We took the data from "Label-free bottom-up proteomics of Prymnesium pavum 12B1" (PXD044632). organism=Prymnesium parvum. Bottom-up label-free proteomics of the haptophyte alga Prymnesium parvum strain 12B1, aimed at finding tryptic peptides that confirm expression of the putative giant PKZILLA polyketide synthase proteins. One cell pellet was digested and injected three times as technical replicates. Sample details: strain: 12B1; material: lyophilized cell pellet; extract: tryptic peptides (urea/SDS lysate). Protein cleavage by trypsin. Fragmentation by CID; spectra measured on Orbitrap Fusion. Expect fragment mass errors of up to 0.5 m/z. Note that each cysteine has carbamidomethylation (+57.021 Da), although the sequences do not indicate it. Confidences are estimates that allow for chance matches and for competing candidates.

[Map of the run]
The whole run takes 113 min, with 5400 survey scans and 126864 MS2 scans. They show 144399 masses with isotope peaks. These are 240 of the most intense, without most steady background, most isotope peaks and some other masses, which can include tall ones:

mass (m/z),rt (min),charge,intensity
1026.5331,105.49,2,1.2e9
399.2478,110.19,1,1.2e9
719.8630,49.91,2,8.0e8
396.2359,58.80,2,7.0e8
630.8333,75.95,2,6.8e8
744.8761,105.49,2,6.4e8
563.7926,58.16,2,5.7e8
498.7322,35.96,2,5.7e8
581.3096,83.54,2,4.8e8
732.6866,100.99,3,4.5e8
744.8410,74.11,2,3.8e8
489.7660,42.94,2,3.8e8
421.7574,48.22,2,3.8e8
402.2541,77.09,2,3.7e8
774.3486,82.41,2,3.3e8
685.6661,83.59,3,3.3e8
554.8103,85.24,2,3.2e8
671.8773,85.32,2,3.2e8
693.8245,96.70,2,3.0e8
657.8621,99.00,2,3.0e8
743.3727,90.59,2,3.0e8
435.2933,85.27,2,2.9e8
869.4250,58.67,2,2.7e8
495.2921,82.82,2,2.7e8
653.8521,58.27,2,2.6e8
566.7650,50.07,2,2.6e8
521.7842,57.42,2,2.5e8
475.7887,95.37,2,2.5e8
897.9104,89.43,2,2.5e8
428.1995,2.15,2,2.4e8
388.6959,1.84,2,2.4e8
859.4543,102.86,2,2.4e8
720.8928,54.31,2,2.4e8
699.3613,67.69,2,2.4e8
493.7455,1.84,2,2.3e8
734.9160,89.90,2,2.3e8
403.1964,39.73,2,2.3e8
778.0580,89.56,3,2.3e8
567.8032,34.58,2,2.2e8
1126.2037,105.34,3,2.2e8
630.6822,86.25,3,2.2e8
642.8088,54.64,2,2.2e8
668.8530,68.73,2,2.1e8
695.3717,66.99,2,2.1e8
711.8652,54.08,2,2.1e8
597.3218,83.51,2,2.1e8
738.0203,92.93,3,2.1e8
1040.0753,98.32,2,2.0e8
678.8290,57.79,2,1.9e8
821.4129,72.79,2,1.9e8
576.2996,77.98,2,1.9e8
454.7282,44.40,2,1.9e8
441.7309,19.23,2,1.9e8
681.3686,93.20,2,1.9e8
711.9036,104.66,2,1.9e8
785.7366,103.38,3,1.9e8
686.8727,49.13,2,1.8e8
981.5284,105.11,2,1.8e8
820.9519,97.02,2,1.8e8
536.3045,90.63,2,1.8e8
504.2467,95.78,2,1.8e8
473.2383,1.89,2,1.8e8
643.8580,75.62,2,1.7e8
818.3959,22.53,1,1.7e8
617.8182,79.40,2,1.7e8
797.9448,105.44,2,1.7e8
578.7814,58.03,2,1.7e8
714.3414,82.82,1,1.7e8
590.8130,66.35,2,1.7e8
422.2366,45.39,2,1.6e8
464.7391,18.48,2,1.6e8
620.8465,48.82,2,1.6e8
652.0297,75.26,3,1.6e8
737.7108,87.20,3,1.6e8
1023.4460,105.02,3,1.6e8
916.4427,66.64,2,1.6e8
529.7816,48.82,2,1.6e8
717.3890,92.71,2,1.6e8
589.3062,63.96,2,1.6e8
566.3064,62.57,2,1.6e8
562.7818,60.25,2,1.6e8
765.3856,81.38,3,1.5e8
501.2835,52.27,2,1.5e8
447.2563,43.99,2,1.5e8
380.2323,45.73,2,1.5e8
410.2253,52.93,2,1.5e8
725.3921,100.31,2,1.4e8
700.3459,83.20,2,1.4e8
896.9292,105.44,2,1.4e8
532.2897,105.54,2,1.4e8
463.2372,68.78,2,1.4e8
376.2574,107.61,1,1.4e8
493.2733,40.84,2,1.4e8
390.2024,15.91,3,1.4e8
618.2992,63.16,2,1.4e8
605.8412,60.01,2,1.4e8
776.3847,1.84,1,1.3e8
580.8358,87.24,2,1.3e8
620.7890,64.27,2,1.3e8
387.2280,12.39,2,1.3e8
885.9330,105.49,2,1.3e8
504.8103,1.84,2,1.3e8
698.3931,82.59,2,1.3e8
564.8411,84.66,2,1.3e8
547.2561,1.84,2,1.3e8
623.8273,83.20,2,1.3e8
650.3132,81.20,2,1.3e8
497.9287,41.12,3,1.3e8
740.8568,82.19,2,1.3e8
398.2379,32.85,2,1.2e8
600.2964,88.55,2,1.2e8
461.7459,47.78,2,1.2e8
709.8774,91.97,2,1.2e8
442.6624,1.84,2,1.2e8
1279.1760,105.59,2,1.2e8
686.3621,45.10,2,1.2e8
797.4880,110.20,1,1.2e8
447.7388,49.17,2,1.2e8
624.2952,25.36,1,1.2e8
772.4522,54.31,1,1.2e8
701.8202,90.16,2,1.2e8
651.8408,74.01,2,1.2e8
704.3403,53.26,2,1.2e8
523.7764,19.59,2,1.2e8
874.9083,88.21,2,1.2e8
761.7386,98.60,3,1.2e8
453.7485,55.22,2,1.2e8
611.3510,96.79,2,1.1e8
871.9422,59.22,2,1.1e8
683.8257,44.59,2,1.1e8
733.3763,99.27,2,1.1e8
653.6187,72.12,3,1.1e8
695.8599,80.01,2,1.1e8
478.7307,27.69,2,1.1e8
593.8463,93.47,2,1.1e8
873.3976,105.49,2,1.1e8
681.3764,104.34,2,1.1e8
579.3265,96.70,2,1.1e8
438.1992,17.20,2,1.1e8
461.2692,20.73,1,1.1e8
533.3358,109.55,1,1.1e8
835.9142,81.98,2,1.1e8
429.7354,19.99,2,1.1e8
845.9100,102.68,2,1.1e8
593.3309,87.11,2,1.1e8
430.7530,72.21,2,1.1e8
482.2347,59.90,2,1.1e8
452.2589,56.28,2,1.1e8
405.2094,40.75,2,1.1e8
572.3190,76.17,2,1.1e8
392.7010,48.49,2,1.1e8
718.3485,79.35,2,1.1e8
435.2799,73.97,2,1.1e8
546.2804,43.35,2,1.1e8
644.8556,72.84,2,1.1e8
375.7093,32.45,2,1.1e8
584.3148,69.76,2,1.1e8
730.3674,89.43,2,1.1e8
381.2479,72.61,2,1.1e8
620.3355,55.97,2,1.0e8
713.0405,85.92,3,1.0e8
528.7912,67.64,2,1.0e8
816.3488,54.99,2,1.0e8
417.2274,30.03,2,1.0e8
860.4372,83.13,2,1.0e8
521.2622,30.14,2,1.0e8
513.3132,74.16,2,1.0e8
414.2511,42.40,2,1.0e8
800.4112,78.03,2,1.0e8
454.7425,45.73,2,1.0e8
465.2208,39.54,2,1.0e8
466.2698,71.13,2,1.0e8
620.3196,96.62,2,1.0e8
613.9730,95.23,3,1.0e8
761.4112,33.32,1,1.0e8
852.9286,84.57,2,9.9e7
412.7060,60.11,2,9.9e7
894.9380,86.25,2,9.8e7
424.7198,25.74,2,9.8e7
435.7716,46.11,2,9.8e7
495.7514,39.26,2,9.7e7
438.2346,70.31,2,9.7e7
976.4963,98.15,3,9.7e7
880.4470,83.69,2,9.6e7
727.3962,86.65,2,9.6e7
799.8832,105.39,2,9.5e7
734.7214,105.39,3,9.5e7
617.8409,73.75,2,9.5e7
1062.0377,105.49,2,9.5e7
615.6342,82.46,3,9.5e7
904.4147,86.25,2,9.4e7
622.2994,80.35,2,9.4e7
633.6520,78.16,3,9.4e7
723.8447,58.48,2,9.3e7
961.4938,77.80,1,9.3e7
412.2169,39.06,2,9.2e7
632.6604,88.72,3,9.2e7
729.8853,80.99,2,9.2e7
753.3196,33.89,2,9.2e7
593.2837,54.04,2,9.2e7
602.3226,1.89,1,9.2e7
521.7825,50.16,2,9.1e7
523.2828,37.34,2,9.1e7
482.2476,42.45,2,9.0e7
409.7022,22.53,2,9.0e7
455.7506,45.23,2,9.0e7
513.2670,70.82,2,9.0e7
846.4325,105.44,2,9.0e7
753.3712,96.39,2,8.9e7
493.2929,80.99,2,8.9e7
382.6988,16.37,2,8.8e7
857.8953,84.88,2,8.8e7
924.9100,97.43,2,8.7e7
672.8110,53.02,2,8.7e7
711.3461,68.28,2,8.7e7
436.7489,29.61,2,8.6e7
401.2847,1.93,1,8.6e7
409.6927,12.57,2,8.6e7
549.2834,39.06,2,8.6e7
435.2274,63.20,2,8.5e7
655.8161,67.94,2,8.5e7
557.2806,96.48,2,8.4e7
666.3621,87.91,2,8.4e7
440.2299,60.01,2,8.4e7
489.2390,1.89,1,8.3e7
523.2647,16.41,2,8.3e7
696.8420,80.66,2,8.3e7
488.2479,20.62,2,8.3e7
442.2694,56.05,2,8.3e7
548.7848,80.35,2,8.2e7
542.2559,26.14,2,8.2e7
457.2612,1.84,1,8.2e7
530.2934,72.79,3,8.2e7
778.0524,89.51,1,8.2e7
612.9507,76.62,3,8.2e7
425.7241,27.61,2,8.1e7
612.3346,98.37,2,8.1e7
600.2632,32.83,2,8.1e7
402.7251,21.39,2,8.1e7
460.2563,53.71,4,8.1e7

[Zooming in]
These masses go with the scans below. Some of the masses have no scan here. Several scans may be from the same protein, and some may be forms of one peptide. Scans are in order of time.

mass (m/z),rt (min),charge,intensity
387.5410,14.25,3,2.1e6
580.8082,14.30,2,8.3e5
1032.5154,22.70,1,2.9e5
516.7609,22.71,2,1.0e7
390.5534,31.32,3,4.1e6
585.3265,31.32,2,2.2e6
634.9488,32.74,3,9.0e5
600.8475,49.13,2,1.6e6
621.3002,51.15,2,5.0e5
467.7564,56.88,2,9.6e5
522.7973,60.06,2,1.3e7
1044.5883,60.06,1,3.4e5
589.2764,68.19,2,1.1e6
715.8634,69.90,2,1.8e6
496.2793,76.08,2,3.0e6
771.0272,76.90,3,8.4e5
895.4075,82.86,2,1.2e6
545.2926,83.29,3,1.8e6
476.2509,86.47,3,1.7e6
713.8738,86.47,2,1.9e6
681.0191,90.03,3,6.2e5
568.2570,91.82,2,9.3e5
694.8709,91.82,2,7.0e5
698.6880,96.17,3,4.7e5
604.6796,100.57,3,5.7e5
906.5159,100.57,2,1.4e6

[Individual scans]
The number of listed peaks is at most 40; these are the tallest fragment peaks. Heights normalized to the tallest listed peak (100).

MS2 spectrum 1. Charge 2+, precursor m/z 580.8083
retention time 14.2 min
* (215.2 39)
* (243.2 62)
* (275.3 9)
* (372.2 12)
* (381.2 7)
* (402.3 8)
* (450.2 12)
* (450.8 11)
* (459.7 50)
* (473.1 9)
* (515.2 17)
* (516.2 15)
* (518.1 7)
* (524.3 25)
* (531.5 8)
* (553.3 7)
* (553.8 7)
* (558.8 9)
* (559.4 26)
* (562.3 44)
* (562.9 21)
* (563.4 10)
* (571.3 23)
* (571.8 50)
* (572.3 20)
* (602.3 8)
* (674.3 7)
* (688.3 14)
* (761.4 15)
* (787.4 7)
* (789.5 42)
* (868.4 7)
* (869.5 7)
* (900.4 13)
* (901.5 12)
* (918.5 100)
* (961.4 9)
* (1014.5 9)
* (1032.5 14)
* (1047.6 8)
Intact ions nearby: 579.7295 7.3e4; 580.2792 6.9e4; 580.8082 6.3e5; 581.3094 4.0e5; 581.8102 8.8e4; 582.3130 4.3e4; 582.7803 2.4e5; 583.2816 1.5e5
Matches:
1. LEETENAVKK - 99%
Peaks accounted for: 275.3 (y2 +KK), 559.4 (y5 +NAV), 688.3 (y6 +E), 789.5 (y7 +T), 918.5 (y8 +E), 459.7 (y8^2+), 1047.6 (y9 +E), 524.3 (y9^2+), 243.2 (b2 +LE), 372.2 (b3 +E), 473.1 (b4 +T), 602.3 (b5 +E), 787.4 (b7 +NA), 1014.5 (b9 +VK), 900.4 (y8-H2O), 450.8 (y8-H2O^2+), 868.4 (b8-H2O), 215.2 (a2), 571.8 (precursor-H2O^2+)

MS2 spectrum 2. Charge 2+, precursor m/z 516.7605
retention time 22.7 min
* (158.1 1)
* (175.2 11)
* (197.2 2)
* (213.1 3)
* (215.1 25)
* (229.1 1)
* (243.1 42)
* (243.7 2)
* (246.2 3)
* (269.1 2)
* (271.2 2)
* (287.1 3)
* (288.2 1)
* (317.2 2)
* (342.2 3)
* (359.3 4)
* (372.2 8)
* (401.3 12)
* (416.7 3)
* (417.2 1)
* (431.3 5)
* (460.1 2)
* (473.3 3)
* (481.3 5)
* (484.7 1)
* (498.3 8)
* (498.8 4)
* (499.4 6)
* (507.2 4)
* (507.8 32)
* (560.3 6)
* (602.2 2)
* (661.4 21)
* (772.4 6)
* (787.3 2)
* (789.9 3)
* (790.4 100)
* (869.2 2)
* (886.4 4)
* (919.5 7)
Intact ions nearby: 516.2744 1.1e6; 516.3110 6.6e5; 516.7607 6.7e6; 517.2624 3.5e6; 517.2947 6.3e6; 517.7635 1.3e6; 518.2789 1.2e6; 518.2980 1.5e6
Against scan 1, this peptide measures about 128.10 Da lighter. The peaks in common include that scan's b2, b3, b4, b5 and b7. Moved by the same mass: that scan's b9 to 886.4 (b8 here), y5 to 431.3 (y4 here), y6 to 560.3 (y5 here), y7 to 661.4 (y6 here), y8 to 790.4 (y7 here).
Matches:
1. LEETENAVK - 99%
Peaks accounted for: 246.2 (y2 +VK), 317.2 (y3 +A), 431.3 (y4 +N), 560.3 (y5 +E), 661.4 (y6 +T), 790.4 (y7 +E), 919.5 (y8 +E), 243.1 (b2 +LE), 372.2 (b3 +E), 473.3 (b4 +T), 602.2 (b5 +E), 787.3 (b7 +NA), 886.4 (b8 +V), 772.4 (y7-H2O), 215.1 (a2), 507.8 (precursor-H2O^2+)

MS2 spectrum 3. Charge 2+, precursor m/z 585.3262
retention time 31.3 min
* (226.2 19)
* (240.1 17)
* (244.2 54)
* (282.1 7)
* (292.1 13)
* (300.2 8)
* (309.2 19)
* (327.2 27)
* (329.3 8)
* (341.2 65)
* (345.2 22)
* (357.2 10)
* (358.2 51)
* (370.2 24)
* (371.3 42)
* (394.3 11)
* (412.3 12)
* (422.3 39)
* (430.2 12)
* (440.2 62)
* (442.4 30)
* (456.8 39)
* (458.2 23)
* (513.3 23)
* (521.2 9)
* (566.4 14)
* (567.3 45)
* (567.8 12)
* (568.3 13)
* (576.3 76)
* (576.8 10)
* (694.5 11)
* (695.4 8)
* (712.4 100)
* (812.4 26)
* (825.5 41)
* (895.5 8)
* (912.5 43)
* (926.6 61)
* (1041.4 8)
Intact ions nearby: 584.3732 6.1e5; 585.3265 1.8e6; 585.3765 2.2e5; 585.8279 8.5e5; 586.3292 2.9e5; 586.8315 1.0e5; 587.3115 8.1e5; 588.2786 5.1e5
Matches:
1. GSLSLKPENPK - 99%
Peaks accounted for: 244.2 (y2 +PK), 358.2 (y3 +N), 712.4 (y6 +KPE), 825.5 (y7 +L), 912.5 (y8 +S), 456.8 (y8^2+), 513.3 (y9^2+ +L), 345.2 (b4), 458.2 (b5 +L), 812.4 (b8 +KPE), 926.6 (b9 +N), 226.2 (y2-H2O), 341.2 (y3-NH3), 566.4 (y5-H2O), 567.3 (y5-NH3), 895.5 (y8-NH3), 240.1 (b3-H2O), 327.2 (b4-H2O), 440.2 (b5-H2O), 430.2 (a5), 576.3 (precursor-H2O^2+)

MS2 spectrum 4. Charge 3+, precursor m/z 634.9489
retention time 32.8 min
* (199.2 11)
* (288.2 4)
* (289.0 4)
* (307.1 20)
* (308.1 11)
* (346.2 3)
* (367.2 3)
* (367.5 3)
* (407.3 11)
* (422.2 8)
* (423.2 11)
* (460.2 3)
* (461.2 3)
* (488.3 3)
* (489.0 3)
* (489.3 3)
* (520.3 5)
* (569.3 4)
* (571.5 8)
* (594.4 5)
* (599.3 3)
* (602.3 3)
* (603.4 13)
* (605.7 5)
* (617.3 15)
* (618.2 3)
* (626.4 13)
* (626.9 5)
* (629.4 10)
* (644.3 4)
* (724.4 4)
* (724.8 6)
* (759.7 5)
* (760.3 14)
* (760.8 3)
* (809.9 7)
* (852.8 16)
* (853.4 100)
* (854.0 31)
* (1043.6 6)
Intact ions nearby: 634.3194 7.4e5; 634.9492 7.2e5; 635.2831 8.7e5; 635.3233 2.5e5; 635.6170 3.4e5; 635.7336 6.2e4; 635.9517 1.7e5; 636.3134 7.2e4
Matches:
1. VVSVACGANHSGAVCDDGK - 90%
Peaks accounted for: 594.4 (y5), 644.3 (y13^2+), 724.4 (y14^2+ +C), 760.3 (y15^2+ +A), 852.8 (y17^2+ +SV), 199.2 (b2 +VV), 605.7 (b13^2+), 367.2 (b4-H2O)

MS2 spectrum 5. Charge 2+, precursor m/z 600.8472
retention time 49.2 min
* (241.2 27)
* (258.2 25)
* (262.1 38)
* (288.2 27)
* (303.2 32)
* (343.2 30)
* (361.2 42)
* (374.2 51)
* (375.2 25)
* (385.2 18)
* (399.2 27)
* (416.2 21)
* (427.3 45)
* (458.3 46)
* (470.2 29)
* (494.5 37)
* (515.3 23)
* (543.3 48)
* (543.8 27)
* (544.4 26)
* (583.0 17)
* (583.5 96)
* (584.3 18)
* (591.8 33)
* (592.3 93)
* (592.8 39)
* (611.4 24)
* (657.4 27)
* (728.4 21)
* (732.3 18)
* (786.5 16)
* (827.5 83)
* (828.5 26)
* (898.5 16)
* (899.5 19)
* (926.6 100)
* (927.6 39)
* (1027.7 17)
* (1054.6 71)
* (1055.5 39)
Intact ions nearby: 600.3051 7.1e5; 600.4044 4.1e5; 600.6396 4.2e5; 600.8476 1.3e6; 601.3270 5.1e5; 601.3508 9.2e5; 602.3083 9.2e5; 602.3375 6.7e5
Matches:
1. RVEILSEVQK - 75%
2. none of these - 25%
Peaks accounted for: 374.2 (y3 +VQK), 385.2 (b3 +RVE), 611.4 (b5 +IL), 827.5 (b7 +SE), 926.6 (b8 +V), 1054.6 (b9 +Q), 258.2 (y2-NH3), 1027.7 (y9-NH3), 470.2 (a4), 592.3 (precursor-H2O^2+), 828.5 (b7 iso1), 927.6 (b8 iso1), 1055.5 (b9 iso1)

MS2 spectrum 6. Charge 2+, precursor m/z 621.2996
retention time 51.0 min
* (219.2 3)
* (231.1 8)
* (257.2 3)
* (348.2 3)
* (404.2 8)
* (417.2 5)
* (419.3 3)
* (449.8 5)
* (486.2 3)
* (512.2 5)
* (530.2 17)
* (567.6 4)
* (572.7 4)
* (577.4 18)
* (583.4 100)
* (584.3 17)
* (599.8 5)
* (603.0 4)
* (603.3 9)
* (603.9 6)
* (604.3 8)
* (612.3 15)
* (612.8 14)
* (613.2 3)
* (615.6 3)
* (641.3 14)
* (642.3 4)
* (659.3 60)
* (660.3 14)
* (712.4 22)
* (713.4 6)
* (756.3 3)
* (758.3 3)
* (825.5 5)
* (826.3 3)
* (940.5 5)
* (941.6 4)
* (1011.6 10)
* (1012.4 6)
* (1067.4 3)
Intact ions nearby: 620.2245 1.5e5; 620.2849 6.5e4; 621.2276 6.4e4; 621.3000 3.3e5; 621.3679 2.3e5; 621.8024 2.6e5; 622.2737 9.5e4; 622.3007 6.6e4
Matches:
1. TEADLEPPVDR - 99%
Peaks accounted for: 486.2 (y4), 583.4 (y5 +P), 712.4 (y6 +E), 940.5 (y8 +DL), 1011.6 (y9 +A), 231.1 (b2 +TE), 417.2 (b4 +AD), 530.2 (b5 +L), 659.3 (b6 +E), 756.3 (b7 +P), 1067.4 (b10 +PVD), 512.2 (b5-H2O), 641.3 (b6-H2O), 612.3 (precursor-H2O^2+), 584.3 (y5 iso1), 660.3 (b6 iso1), 713.4 (y6 iso1), 1012.4 (y9 iso1)

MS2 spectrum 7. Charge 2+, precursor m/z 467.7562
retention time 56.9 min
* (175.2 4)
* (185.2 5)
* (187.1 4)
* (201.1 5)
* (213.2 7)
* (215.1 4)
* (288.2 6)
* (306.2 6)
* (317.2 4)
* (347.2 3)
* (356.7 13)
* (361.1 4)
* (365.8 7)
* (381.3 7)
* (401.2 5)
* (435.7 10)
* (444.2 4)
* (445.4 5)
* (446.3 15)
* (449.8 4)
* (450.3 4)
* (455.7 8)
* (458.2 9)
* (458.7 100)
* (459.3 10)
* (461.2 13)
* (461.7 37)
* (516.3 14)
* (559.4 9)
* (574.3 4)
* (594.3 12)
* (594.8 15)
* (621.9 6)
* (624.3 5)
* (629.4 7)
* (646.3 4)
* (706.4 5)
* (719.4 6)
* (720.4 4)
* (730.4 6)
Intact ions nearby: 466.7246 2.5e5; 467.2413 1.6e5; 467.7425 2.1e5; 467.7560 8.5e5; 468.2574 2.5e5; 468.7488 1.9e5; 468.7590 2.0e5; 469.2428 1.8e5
Matches:
1. FGTLNNLR - 99%
Peaks accounted for: 175.2 (y1 +R), 516.3 (y4 +NNL), 730.4 (y6 +TL), 365.8 (y6^2+), 306.2 (b3 +FGT), 356.7 (y6-H2O^2+), 187.1 (b2-H2O), 401.2 (b4-H2O), 458.7 (precursor-H2O^2+)

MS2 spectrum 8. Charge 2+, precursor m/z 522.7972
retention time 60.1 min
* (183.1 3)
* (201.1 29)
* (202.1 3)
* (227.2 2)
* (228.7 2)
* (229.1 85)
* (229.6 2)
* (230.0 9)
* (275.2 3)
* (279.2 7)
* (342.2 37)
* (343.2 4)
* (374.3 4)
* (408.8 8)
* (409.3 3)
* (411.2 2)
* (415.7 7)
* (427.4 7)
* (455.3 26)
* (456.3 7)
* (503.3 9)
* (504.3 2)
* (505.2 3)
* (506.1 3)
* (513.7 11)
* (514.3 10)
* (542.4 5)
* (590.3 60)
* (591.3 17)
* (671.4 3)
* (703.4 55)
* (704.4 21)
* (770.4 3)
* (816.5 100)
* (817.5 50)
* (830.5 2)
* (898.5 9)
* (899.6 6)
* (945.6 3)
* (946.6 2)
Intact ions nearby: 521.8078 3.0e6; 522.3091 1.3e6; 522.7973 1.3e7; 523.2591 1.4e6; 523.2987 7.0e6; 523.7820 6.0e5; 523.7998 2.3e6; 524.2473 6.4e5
Matches:
1. VEILSEVQK - 99%
Peaks accounted for: 275.2 (y2 +QK), 374.3 (y3 +V), 503.3 (y4 +E), 590.3 (y5 +S), 703.4 (y6 +L), 816.5 (y7 +I), 408.8 (y7^2+), 945.6 (y8 +E), 229.1 (b2 +VE), 342.2 (b3 +I), 455.3 (b4 +L), 542.4 (b5 +S), 671.4 (b6 +E), 770.4 (b7 +V), 898.5 (b8 +Q), 201.1 (a2), 427.4 (a4), 513.7 (precursor-H2O^2+), 456.3 (b4 iso1), 504.3 (y4 iso1), 591.3 (y5 iso1), 704.4 (y6 iso1), 817.5 (y7 iso1), 899.6 (b8 iso1), 946.6 (y8 iso1)

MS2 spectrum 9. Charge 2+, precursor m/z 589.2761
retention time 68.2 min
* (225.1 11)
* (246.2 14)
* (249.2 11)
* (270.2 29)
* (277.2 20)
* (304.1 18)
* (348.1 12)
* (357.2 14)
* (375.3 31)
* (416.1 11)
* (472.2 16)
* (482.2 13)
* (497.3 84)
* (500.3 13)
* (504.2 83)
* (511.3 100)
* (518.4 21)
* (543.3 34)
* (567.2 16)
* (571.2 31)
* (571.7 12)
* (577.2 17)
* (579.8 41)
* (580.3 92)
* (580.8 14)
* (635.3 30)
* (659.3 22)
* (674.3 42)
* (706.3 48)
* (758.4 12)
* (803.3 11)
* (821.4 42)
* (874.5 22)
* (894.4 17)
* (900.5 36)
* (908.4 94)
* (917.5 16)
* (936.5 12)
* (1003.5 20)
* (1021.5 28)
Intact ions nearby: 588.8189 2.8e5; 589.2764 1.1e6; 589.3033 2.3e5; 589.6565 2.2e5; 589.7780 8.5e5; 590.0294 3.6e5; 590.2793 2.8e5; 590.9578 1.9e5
Matches:
1. GVLSDAMEAER - 99%
Peaks accounted for: 304.1 (y2 +ER), 375.3 (y3 +A), 504.2 (y4 +E), 635.3 (y5 +M), 706.3 (y6 +A), 821.4 (y7 +D), 908.4 (y8 +S), 1021.5 (y9 +L), 511.3 (y9^2+), 270.2 (b3 +GVL), 357.2 (b4 +S), 472.2 (b5 +D), 543.3 (b6 +A), 674.3 (b7 +M), 803.3 (b8 +E), 874.5 (b9 +A), 1003.5 (b10 +E), 580.3 (precursor-H2O^2+)

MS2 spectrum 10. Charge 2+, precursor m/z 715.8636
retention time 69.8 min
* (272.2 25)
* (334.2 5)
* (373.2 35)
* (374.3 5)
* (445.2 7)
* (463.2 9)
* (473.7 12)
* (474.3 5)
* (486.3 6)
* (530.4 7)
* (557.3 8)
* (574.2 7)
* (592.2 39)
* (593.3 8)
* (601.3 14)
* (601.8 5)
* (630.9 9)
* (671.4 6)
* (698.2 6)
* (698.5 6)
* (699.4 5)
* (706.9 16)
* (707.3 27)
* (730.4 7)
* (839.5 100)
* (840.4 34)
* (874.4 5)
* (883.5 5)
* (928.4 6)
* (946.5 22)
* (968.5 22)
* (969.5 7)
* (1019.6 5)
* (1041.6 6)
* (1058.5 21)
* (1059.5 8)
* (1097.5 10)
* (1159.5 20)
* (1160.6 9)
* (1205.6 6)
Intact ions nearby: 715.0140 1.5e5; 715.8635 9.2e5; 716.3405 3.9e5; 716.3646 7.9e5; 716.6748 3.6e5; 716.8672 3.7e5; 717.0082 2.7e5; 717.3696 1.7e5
Matches:
1. LGYEEPANALTPR - 99%
Peaks accounted for: 272.2 (y2 +PR), 373.2 (y3 +T), 486.3 (y4 +L), 557.3 (y5 +A), 839.5 (y8 +PAN), 968.5 (y9 +E), 1097.5 (y10 +E), 630.9 (y11^2+ +Y), 334.2 (b3 +LGY), 463.2 (b4 +E), 592.2 (b5 +E), 874.4 (b8 +PAN), 1058.5 (b10 +AL), 1159.5 (b11 +T), 445.2 (b4-H2O), 574.2 (b5-H2O), 928.4 (b9-NH3), 1041.6 (b10-NH3), 706.9 (precursor-H2O^2+), 374.3 (y3 iso1), 593.3 (b5 iso1), 840.4 (y8 iso1), 969.5 (y9 iso1), 1059.5 (b10 iso1), 1160.6 (b11 iso1)

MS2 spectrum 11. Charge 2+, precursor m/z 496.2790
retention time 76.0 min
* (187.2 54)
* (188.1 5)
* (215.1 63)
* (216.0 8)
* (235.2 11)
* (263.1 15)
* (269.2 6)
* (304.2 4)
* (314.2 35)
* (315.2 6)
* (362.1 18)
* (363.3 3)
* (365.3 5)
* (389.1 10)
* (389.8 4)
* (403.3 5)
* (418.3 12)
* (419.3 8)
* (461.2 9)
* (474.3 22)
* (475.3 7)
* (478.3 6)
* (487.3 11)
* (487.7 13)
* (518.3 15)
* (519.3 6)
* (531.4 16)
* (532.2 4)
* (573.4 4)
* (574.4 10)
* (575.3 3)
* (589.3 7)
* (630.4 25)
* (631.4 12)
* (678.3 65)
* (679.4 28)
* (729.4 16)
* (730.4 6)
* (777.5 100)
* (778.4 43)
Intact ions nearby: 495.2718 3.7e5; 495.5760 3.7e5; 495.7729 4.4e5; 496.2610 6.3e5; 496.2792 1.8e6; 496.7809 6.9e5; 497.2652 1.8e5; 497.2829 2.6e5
Matches:
1. TLVFLNER - 98%
Peaks accounted for: 304.2 (y2 +ER), 418.3 (y3 +N), 531.4 (y4 +L), 678.3 (y5 +F), 777.5 (y6 +V), 389.1 (y6^2+), 215.1 (b2 +TL), 314.2 (b3 +V), 461.2 (b4 +F), 574.4 (b5 +L), 187.2 (a2), 487.3 (precursor-H2O^2+), 532.2 (y4 iso1), 575.3 (b5 iso1), 679.4 (y5 iso1), 778.4 (y6 iso1)

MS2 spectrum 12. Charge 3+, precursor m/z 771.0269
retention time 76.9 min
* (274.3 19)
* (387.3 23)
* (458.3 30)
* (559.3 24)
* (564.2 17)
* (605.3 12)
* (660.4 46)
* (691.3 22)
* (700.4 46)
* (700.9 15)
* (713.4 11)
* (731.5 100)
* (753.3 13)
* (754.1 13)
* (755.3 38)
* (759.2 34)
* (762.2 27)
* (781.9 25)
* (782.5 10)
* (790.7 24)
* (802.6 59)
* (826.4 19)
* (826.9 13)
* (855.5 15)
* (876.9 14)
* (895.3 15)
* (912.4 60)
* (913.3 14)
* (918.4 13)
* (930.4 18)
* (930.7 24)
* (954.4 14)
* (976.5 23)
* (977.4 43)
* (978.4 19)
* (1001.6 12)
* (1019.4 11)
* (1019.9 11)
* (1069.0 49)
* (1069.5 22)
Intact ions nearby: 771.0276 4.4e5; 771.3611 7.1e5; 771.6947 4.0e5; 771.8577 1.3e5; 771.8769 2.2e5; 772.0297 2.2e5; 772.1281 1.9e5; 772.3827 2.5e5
Matches:
1. QDHEDSSLPADDAQAATTALVR - 99%
Peaks accounted for: 274.3 (y2 +VR), 387.3 (y3 +L), 458.3 (y4 +A), 559.3 (y5 +T), 660.4 (y6 +T), 731.5 (y7 +A), 802.6 (y8 +A), 930.7 (y9 +Q), 1001.6 (y10 +A), 700.4 (y14^2+), 912.4 (b8), 691.3 (b13^2+), 755.3 (b14^2+ +Q), 790.7 (b15^2+ +A), 826.4 (b16^2+ +A), 876.9 (b17^2+ +T), 1019.9 (b20^2+ +TAL), 1069.0 (b21^2+ +V), 713.4 (y7-H2O), 781.9 (b15-H2O^2+), 918.4 (b18-H2O^2+), 913.3 (b8 iso1)

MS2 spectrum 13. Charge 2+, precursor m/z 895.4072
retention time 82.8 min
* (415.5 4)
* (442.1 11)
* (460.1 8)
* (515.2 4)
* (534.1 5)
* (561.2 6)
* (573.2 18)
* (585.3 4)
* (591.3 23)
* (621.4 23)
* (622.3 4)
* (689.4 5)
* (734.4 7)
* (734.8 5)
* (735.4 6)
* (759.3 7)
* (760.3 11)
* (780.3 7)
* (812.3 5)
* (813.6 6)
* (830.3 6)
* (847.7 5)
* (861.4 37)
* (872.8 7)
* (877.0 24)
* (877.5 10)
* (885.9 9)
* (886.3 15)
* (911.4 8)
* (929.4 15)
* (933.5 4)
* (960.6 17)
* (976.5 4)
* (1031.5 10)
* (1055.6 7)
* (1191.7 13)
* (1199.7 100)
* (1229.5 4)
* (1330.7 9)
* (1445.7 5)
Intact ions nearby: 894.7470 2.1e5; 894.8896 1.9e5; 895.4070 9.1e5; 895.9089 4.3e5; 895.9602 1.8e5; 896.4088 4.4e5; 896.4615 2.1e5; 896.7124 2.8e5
Matches:
1. TGDADMPAAVTAQEAWR - 99%
Peaks accounted for: 561.2 (y4), 689.4 (y5 +Q), 760.3 (y6 +A), 861.4 (y7 +T), 960.6 (y8 +V), 1031.5 (y9 +A), 1199.7 (y11 +PA), 1330.7 (y12 +M), 1445.7 (y13 +D), 460.1 (b5), 591.3 (b6 +M), 759.3 (b8 +PA), 830.3 (b9 +A), 929.4 (b10 +V), 1229.5 (b13 +TAQ), 442.1 (b5-H2O), 573.2 (b6-H2O), 812.3 (b9-H2O), 911.4 (b10-H2O), 886.3 (precursor-H2O^2+)

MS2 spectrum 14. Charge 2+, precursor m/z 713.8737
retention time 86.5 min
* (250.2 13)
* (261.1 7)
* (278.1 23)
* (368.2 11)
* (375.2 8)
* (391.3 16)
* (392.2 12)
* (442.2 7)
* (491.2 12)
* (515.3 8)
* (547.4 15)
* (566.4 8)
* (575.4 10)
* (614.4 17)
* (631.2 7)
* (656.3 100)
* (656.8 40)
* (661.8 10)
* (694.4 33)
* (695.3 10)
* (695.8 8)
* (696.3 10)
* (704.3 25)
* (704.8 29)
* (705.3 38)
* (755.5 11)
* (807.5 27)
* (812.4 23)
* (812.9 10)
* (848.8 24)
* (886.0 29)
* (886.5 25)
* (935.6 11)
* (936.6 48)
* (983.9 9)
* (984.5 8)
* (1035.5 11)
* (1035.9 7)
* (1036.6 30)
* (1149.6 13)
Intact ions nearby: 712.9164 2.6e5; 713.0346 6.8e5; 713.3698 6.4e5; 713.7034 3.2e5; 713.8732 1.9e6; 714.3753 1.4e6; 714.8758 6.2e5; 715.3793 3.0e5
Matches:
1. NYNVELFRPFK - 99%
Peaks accounted for: 391.3 (y3 +PFK), 547.4 (y4 +R), 694.4 (y5 +F), 807.5 (y6 +L), 936.6 (y7 +E), 1035.5 (y8 +V), 1149.6 (y9 +N), 575.4 (y9^2+), 656.8 (y10^2+ +Y), 278.1 (b2 +NY), 491.2 (b4 +NV), 1036.6 (b8), 566.4 (y9-H2O^2+), 261.1 (b2-NH3), 375.2 (b3-NH3), 250.2 (a2), 704.8 (precursor-H2O^2+), 695.3 (y5 iso1)

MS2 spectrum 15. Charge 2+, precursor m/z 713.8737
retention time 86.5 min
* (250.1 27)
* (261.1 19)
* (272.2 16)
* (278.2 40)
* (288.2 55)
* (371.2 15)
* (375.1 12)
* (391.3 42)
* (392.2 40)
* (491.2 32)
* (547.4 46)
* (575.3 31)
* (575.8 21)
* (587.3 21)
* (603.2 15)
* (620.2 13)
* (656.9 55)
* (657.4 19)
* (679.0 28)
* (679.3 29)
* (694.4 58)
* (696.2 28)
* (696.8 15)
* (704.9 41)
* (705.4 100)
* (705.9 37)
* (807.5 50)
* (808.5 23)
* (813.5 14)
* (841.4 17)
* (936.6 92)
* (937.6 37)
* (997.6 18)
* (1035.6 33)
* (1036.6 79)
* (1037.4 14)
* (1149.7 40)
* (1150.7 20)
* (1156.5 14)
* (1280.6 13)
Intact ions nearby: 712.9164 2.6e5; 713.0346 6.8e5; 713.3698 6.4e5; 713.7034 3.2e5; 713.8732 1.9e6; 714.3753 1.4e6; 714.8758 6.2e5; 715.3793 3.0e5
Same precursor as scan 14 and at about the same time. The peaks in common include scan 14's y4, y5, y6, y7, y8, y9, y9^2+ and y10^2+.
Matches:
1. NYNVELFRPFK - 99%
Peaks accounted for: 391.3 (y3 +PFK), 547.4 (y4 +R), 694.4 (y5 +F), 807.5 (y6 +L), 936.6 (y7 +E), 1035.6 (y8 +V), 1149.7 (y9 +N), 575.3 (y9^2+), 656.9 (y10^2+ +Y), 278.2 (b2 +NY), 491.2 (b4 +NV), 1036.6 (b8), 1280.6 (b10 +PF), 261.1 (b2-NH3), 375.1 (b3-NH3), 603.2 (b5-NH3), 250.1 (a2), 704.9 (precursor-H2O^2+), 808.5 (y6 iso1), 937.6 (y7 iso1), 1037.4 (b8 iso1), 1150.7 (y9 iso1)

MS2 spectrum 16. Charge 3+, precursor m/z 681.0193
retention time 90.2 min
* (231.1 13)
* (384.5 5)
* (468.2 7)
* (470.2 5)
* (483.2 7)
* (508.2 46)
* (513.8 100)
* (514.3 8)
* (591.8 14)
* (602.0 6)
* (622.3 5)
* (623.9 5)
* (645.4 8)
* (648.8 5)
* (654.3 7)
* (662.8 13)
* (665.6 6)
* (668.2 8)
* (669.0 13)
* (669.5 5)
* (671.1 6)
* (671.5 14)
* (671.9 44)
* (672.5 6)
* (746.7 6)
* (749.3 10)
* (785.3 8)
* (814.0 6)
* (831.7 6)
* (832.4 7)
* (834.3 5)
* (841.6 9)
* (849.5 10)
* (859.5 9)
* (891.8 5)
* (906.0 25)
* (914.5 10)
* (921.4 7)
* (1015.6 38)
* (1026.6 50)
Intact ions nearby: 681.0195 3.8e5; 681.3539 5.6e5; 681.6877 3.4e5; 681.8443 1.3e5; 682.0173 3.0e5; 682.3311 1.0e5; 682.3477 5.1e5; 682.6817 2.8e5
Matches:
1. TELAEMALRPPPADFVQR - 99%
Peaks accounted for: 832.4 (y7), 1026.6 (y9 +PP), 513.8 (y9^2+), 591.8 (y10^2+ +R), 749.3 (y13^2+ +MAL), 814.0 (y14^2+ +E), 849.5 (y15^2+ +A), 906.0 (y16^2+ +L), 231.1 (b2 +TE), 859.5 (b8), 1015.6 (b9 +R), 508.2 (b9^2+)

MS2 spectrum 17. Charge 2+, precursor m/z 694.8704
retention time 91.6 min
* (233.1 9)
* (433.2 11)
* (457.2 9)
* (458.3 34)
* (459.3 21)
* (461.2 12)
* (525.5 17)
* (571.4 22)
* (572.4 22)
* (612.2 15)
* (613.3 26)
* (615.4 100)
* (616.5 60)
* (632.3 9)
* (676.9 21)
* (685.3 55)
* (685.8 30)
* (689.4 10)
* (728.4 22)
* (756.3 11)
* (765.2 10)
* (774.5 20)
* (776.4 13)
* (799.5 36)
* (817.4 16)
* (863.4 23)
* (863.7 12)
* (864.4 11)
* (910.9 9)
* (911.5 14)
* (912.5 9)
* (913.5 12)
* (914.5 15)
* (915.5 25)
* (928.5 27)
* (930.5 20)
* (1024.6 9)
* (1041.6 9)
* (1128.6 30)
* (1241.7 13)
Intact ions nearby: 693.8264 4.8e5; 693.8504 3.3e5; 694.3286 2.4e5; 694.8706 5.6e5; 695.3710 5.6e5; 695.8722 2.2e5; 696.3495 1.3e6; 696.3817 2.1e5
Matches:
1. YPSLEALPETIR - 99%
Peaks accounted for: 615.4 (y5), 728.4 (y6 +L), 799.5 (y7 +A), 928.5 (y8 +E), 1041.6 (y9 +L), 1128.6 (y10 +S), 613.3 (y11^2+ +P), 461.2 (b4), 774.5 (b7 +EAL), 911.5 (y8-NH3), 1024.6 (y9-NH3), 756.3 (b7-H2O), 233.1 (a2), 685.8 (precursor-H2O^2+), 912.5 (y8-NH3 iso1)

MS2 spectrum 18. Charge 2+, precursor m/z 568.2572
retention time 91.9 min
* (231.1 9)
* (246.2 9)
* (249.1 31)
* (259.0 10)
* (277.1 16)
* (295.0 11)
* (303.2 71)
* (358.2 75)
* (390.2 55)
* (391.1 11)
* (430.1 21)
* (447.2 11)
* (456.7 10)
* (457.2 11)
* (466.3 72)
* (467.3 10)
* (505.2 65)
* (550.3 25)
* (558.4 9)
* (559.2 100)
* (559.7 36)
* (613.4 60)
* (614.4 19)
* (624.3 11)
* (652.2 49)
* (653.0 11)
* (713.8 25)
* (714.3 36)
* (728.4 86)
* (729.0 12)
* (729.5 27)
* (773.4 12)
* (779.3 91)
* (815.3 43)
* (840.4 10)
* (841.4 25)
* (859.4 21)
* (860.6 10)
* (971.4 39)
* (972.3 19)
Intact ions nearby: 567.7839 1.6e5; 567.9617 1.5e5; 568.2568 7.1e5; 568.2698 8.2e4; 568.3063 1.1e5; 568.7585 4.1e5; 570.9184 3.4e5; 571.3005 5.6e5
Matches:
1. EFMDFYGVK - 99%
Peaks accounted for: 246.2 (y2 +VK), 303.2 (y3 +G), 466.3 (y4 +Y), 613.4 (y5 +F), 728.4 (y6 +D), 859.4 (y7 +M), 430.1 (y7^2+), 277.1 (b2 +EF), 841.4 (y7-H2O), 259.0 (b2-H2O), 390.2 (b3-H2O), 505.2 (b4-H2O), 815.3 (b6-H2O), 249.1 (a2), 559.2 (precursor-H2O^2+), 391.1 (b3-H2O iso1), 467.3 (y4 iso1), 614.4 (y5 iso1), 860.6 (y7 iso1)

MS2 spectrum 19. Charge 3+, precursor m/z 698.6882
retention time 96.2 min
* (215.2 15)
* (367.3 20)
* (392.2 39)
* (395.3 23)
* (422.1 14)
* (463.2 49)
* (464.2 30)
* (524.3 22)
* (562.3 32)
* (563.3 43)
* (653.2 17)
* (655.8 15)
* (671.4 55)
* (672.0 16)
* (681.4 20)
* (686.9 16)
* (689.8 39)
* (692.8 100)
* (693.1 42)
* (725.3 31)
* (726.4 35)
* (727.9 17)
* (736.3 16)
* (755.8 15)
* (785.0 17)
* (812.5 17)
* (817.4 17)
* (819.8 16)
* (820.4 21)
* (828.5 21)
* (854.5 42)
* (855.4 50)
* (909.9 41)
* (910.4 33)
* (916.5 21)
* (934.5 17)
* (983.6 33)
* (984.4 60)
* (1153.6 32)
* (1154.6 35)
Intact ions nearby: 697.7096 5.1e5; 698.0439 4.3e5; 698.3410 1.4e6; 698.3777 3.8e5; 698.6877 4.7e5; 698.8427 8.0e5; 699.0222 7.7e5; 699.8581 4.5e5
Matches:
1. QFYSNLTDVPLLEDQRR - 99%
Peaks accounted for: 563.3 (y9^2+), 671.4 (y11^2+ +TD), 727.9 (y12^2+ +L), 785.0 (y13^2+ +N), 828.5 (y14^2+ +S), 909.9 (y15^2+ +Y), 983.6 (y16^2+ +F), 854.5 (b7), 422.1 (b3-NH3), 736.3 (b6-NH3), 692.8 (precursor-H2O^3+)

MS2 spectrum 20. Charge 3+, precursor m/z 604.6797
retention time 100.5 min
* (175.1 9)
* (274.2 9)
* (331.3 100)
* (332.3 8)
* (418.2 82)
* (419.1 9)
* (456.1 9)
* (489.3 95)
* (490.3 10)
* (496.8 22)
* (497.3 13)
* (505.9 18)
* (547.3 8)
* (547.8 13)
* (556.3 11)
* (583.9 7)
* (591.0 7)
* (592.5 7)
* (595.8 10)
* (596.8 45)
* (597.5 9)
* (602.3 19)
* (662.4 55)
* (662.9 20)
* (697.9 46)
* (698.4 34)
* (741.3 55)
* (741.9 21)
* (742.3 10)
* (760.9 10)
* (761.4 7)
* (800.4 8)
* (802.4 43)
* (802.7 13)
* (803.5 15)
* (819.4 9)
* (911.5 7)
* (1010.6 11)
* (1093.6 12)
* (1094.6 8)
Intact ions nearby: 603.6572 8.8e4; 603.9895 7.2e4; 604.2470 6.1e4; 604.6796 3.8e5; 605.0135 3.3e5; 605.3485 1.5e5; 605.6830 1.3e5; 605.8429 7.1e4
Matches:
1. VLGLGGAQNTVTVLASGVR - 99%
Peaks accounted for: 175.1 (y1 +R), 274.2 (y2 +V), 331.3 (y3 +G), 418.2 (y4 +S), 489.3 (y5 +A), 602.3 (y6 +L), 802.4 (y8 +TV), 800.4 (y17^2+), 497.3 (b6), 911.5 (b10), 456.1 (b10^2+), 1010.6 (b11 +V), 505.9 (b11^2+), 556.3 (b12^2+ +T), 662.4 (b14^2+ +VL), 697.9 (b15^2+ +A), 741.3 (b16^2+ +S), 819.4 (b18^2+ +GV), 496.8 (b11-H2O^2+), 1093.6 (b12-H2O), 547.3 (b12-H2O^2+), 596.8 (b13-H2O^2+), 760.9 (b17-H2O^2+), 419.1 (y4 iso1), 490.3 (y5 iso1), 1094.6 (b12-H2O iso1)

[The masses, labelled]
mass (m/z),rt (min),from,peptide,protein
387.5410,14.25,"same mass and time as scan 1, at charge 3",LEETENAVKK,Uncharacterized protein (A0AB34IMQ0)
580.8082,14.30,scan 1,LEETENAVKK,Uncharacterized protein (A0AB34IMQ0)
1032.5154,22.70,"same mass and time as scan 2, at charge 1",LEETENAVK,Uncharacterized protein (A0AB34IMQ0)
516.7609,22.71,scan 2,LEETENAVK,Uncharacterized protein (A0AB34IMQ0)
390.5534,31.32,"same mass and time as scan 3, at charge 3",GSLSLKPENPK,Uncharacterized protein (A0AB34IMQ0)
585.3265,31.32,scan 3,GSLSLKPENPK,Uncharacterized protein (A0AB34IMQ0)
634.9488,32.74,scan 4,VVSVACGANHSGAVCDDGK,Ras-GAP domain-containing protein (A0AB34IN32)
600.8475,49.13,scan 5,RVEILSEVQK (uncertain),"Uncharacterized protein (A0AB34ILH2), if the peptide is right"
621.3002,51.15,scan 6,TEADLEPPVDR,Ras-GAP domain-containing protein (A0AB34IN32)
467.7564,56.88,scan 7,FGTLNNLR,Uncharacterized protein (A0AB34ILH2)
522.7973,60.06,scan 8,VEILSEVQK,Uncharacterized protein (A0AB34ILH2)
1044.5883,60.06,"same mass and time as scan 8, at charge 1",VEILSEVQK,Uncharacterized protein (A0AB34ILH2)
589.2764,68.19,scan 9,GVLSDAMEAER,Uncharacterized protein (A0AB34ILH2)
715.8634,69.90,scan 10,LGYEEPANALTPR,Ras-GAP domain-containing protein (A0AB34IN32)
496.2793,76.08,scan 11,TLVFLNER,Ras-GAP domain-containing protein (A0AB34IN32)
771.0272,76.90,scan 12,QDHEDSSLPADDAQAATTALVR,Ras-GAP domain-containing protein (A0AB34IN32)
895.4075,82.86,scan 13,TGDADMPAAVTAQEAWR,Ras-GAP domain-containing protein (A0AB34IN32)
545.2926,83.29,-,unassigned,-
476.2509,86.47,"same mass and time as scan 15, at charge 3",NYNVELFRPFK,Uncharacterized protein (A0AB34IMQ0)
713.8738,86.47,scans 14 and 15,NYNVELFRPFK,Uncharacterized protein (A0AB34IMQ0)
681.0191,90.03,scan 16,TELAEMALRPPPADFVQR,Uncharacterized protein (A0AB34ILH2)
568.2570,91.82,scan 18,EFMDFYGVK,Uncharacterized protein (A0AB34ILH2)
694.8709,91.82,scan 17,YPSLEALPETIR,Uncharacterized protein (A0AB34ILH2)
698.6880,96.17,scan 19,QFYSNLTDVPLLEDQRR,Ras-GAP domain-containing protein (A0AB34IN32)
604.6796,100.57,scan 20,VLGLGGAQNTVTVLASGVR,Ras-GAP domain-containing protein (A0AB34IN32)
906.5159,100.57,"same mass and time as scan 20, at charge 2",VLGLGGAQNTVTVLASGVR,Ras-GAP domain-containing protein (A0AB34IN32)

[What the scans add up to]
- Scans 1, 2, 3, 14 and 15: 4 peptides of Uncharacterized protein (AB1Y20_012916, A0AB34IMQ0). These scans cover residues 67-76, 92-102 and 116-126 of its 254 residues.
- Scans 4, 6, 10, 11, 12, 13, 19 and 20: 8 peptides of Ras-GAP domain-containing protein (AB1Y20_012070, A0AB34IN32). These scans cover residues 120-130, 384-396, 465-486, 541-559, 812-830, 1186-1202, 1341-1357 and 1848-1855 of its 1858 residues.
- Scans 7, 8, 9, 16, 17 and 18: 6 peptides of Uncharacterized protein (AB1Y20_012737, A0AB34ILH2). These scans cover residues 2524-2531, 2792-2800, 3035-3045, 5421-5429, 5556-5573 and 5727-5738 of its 6388 residues. Scan 5 may belong here too.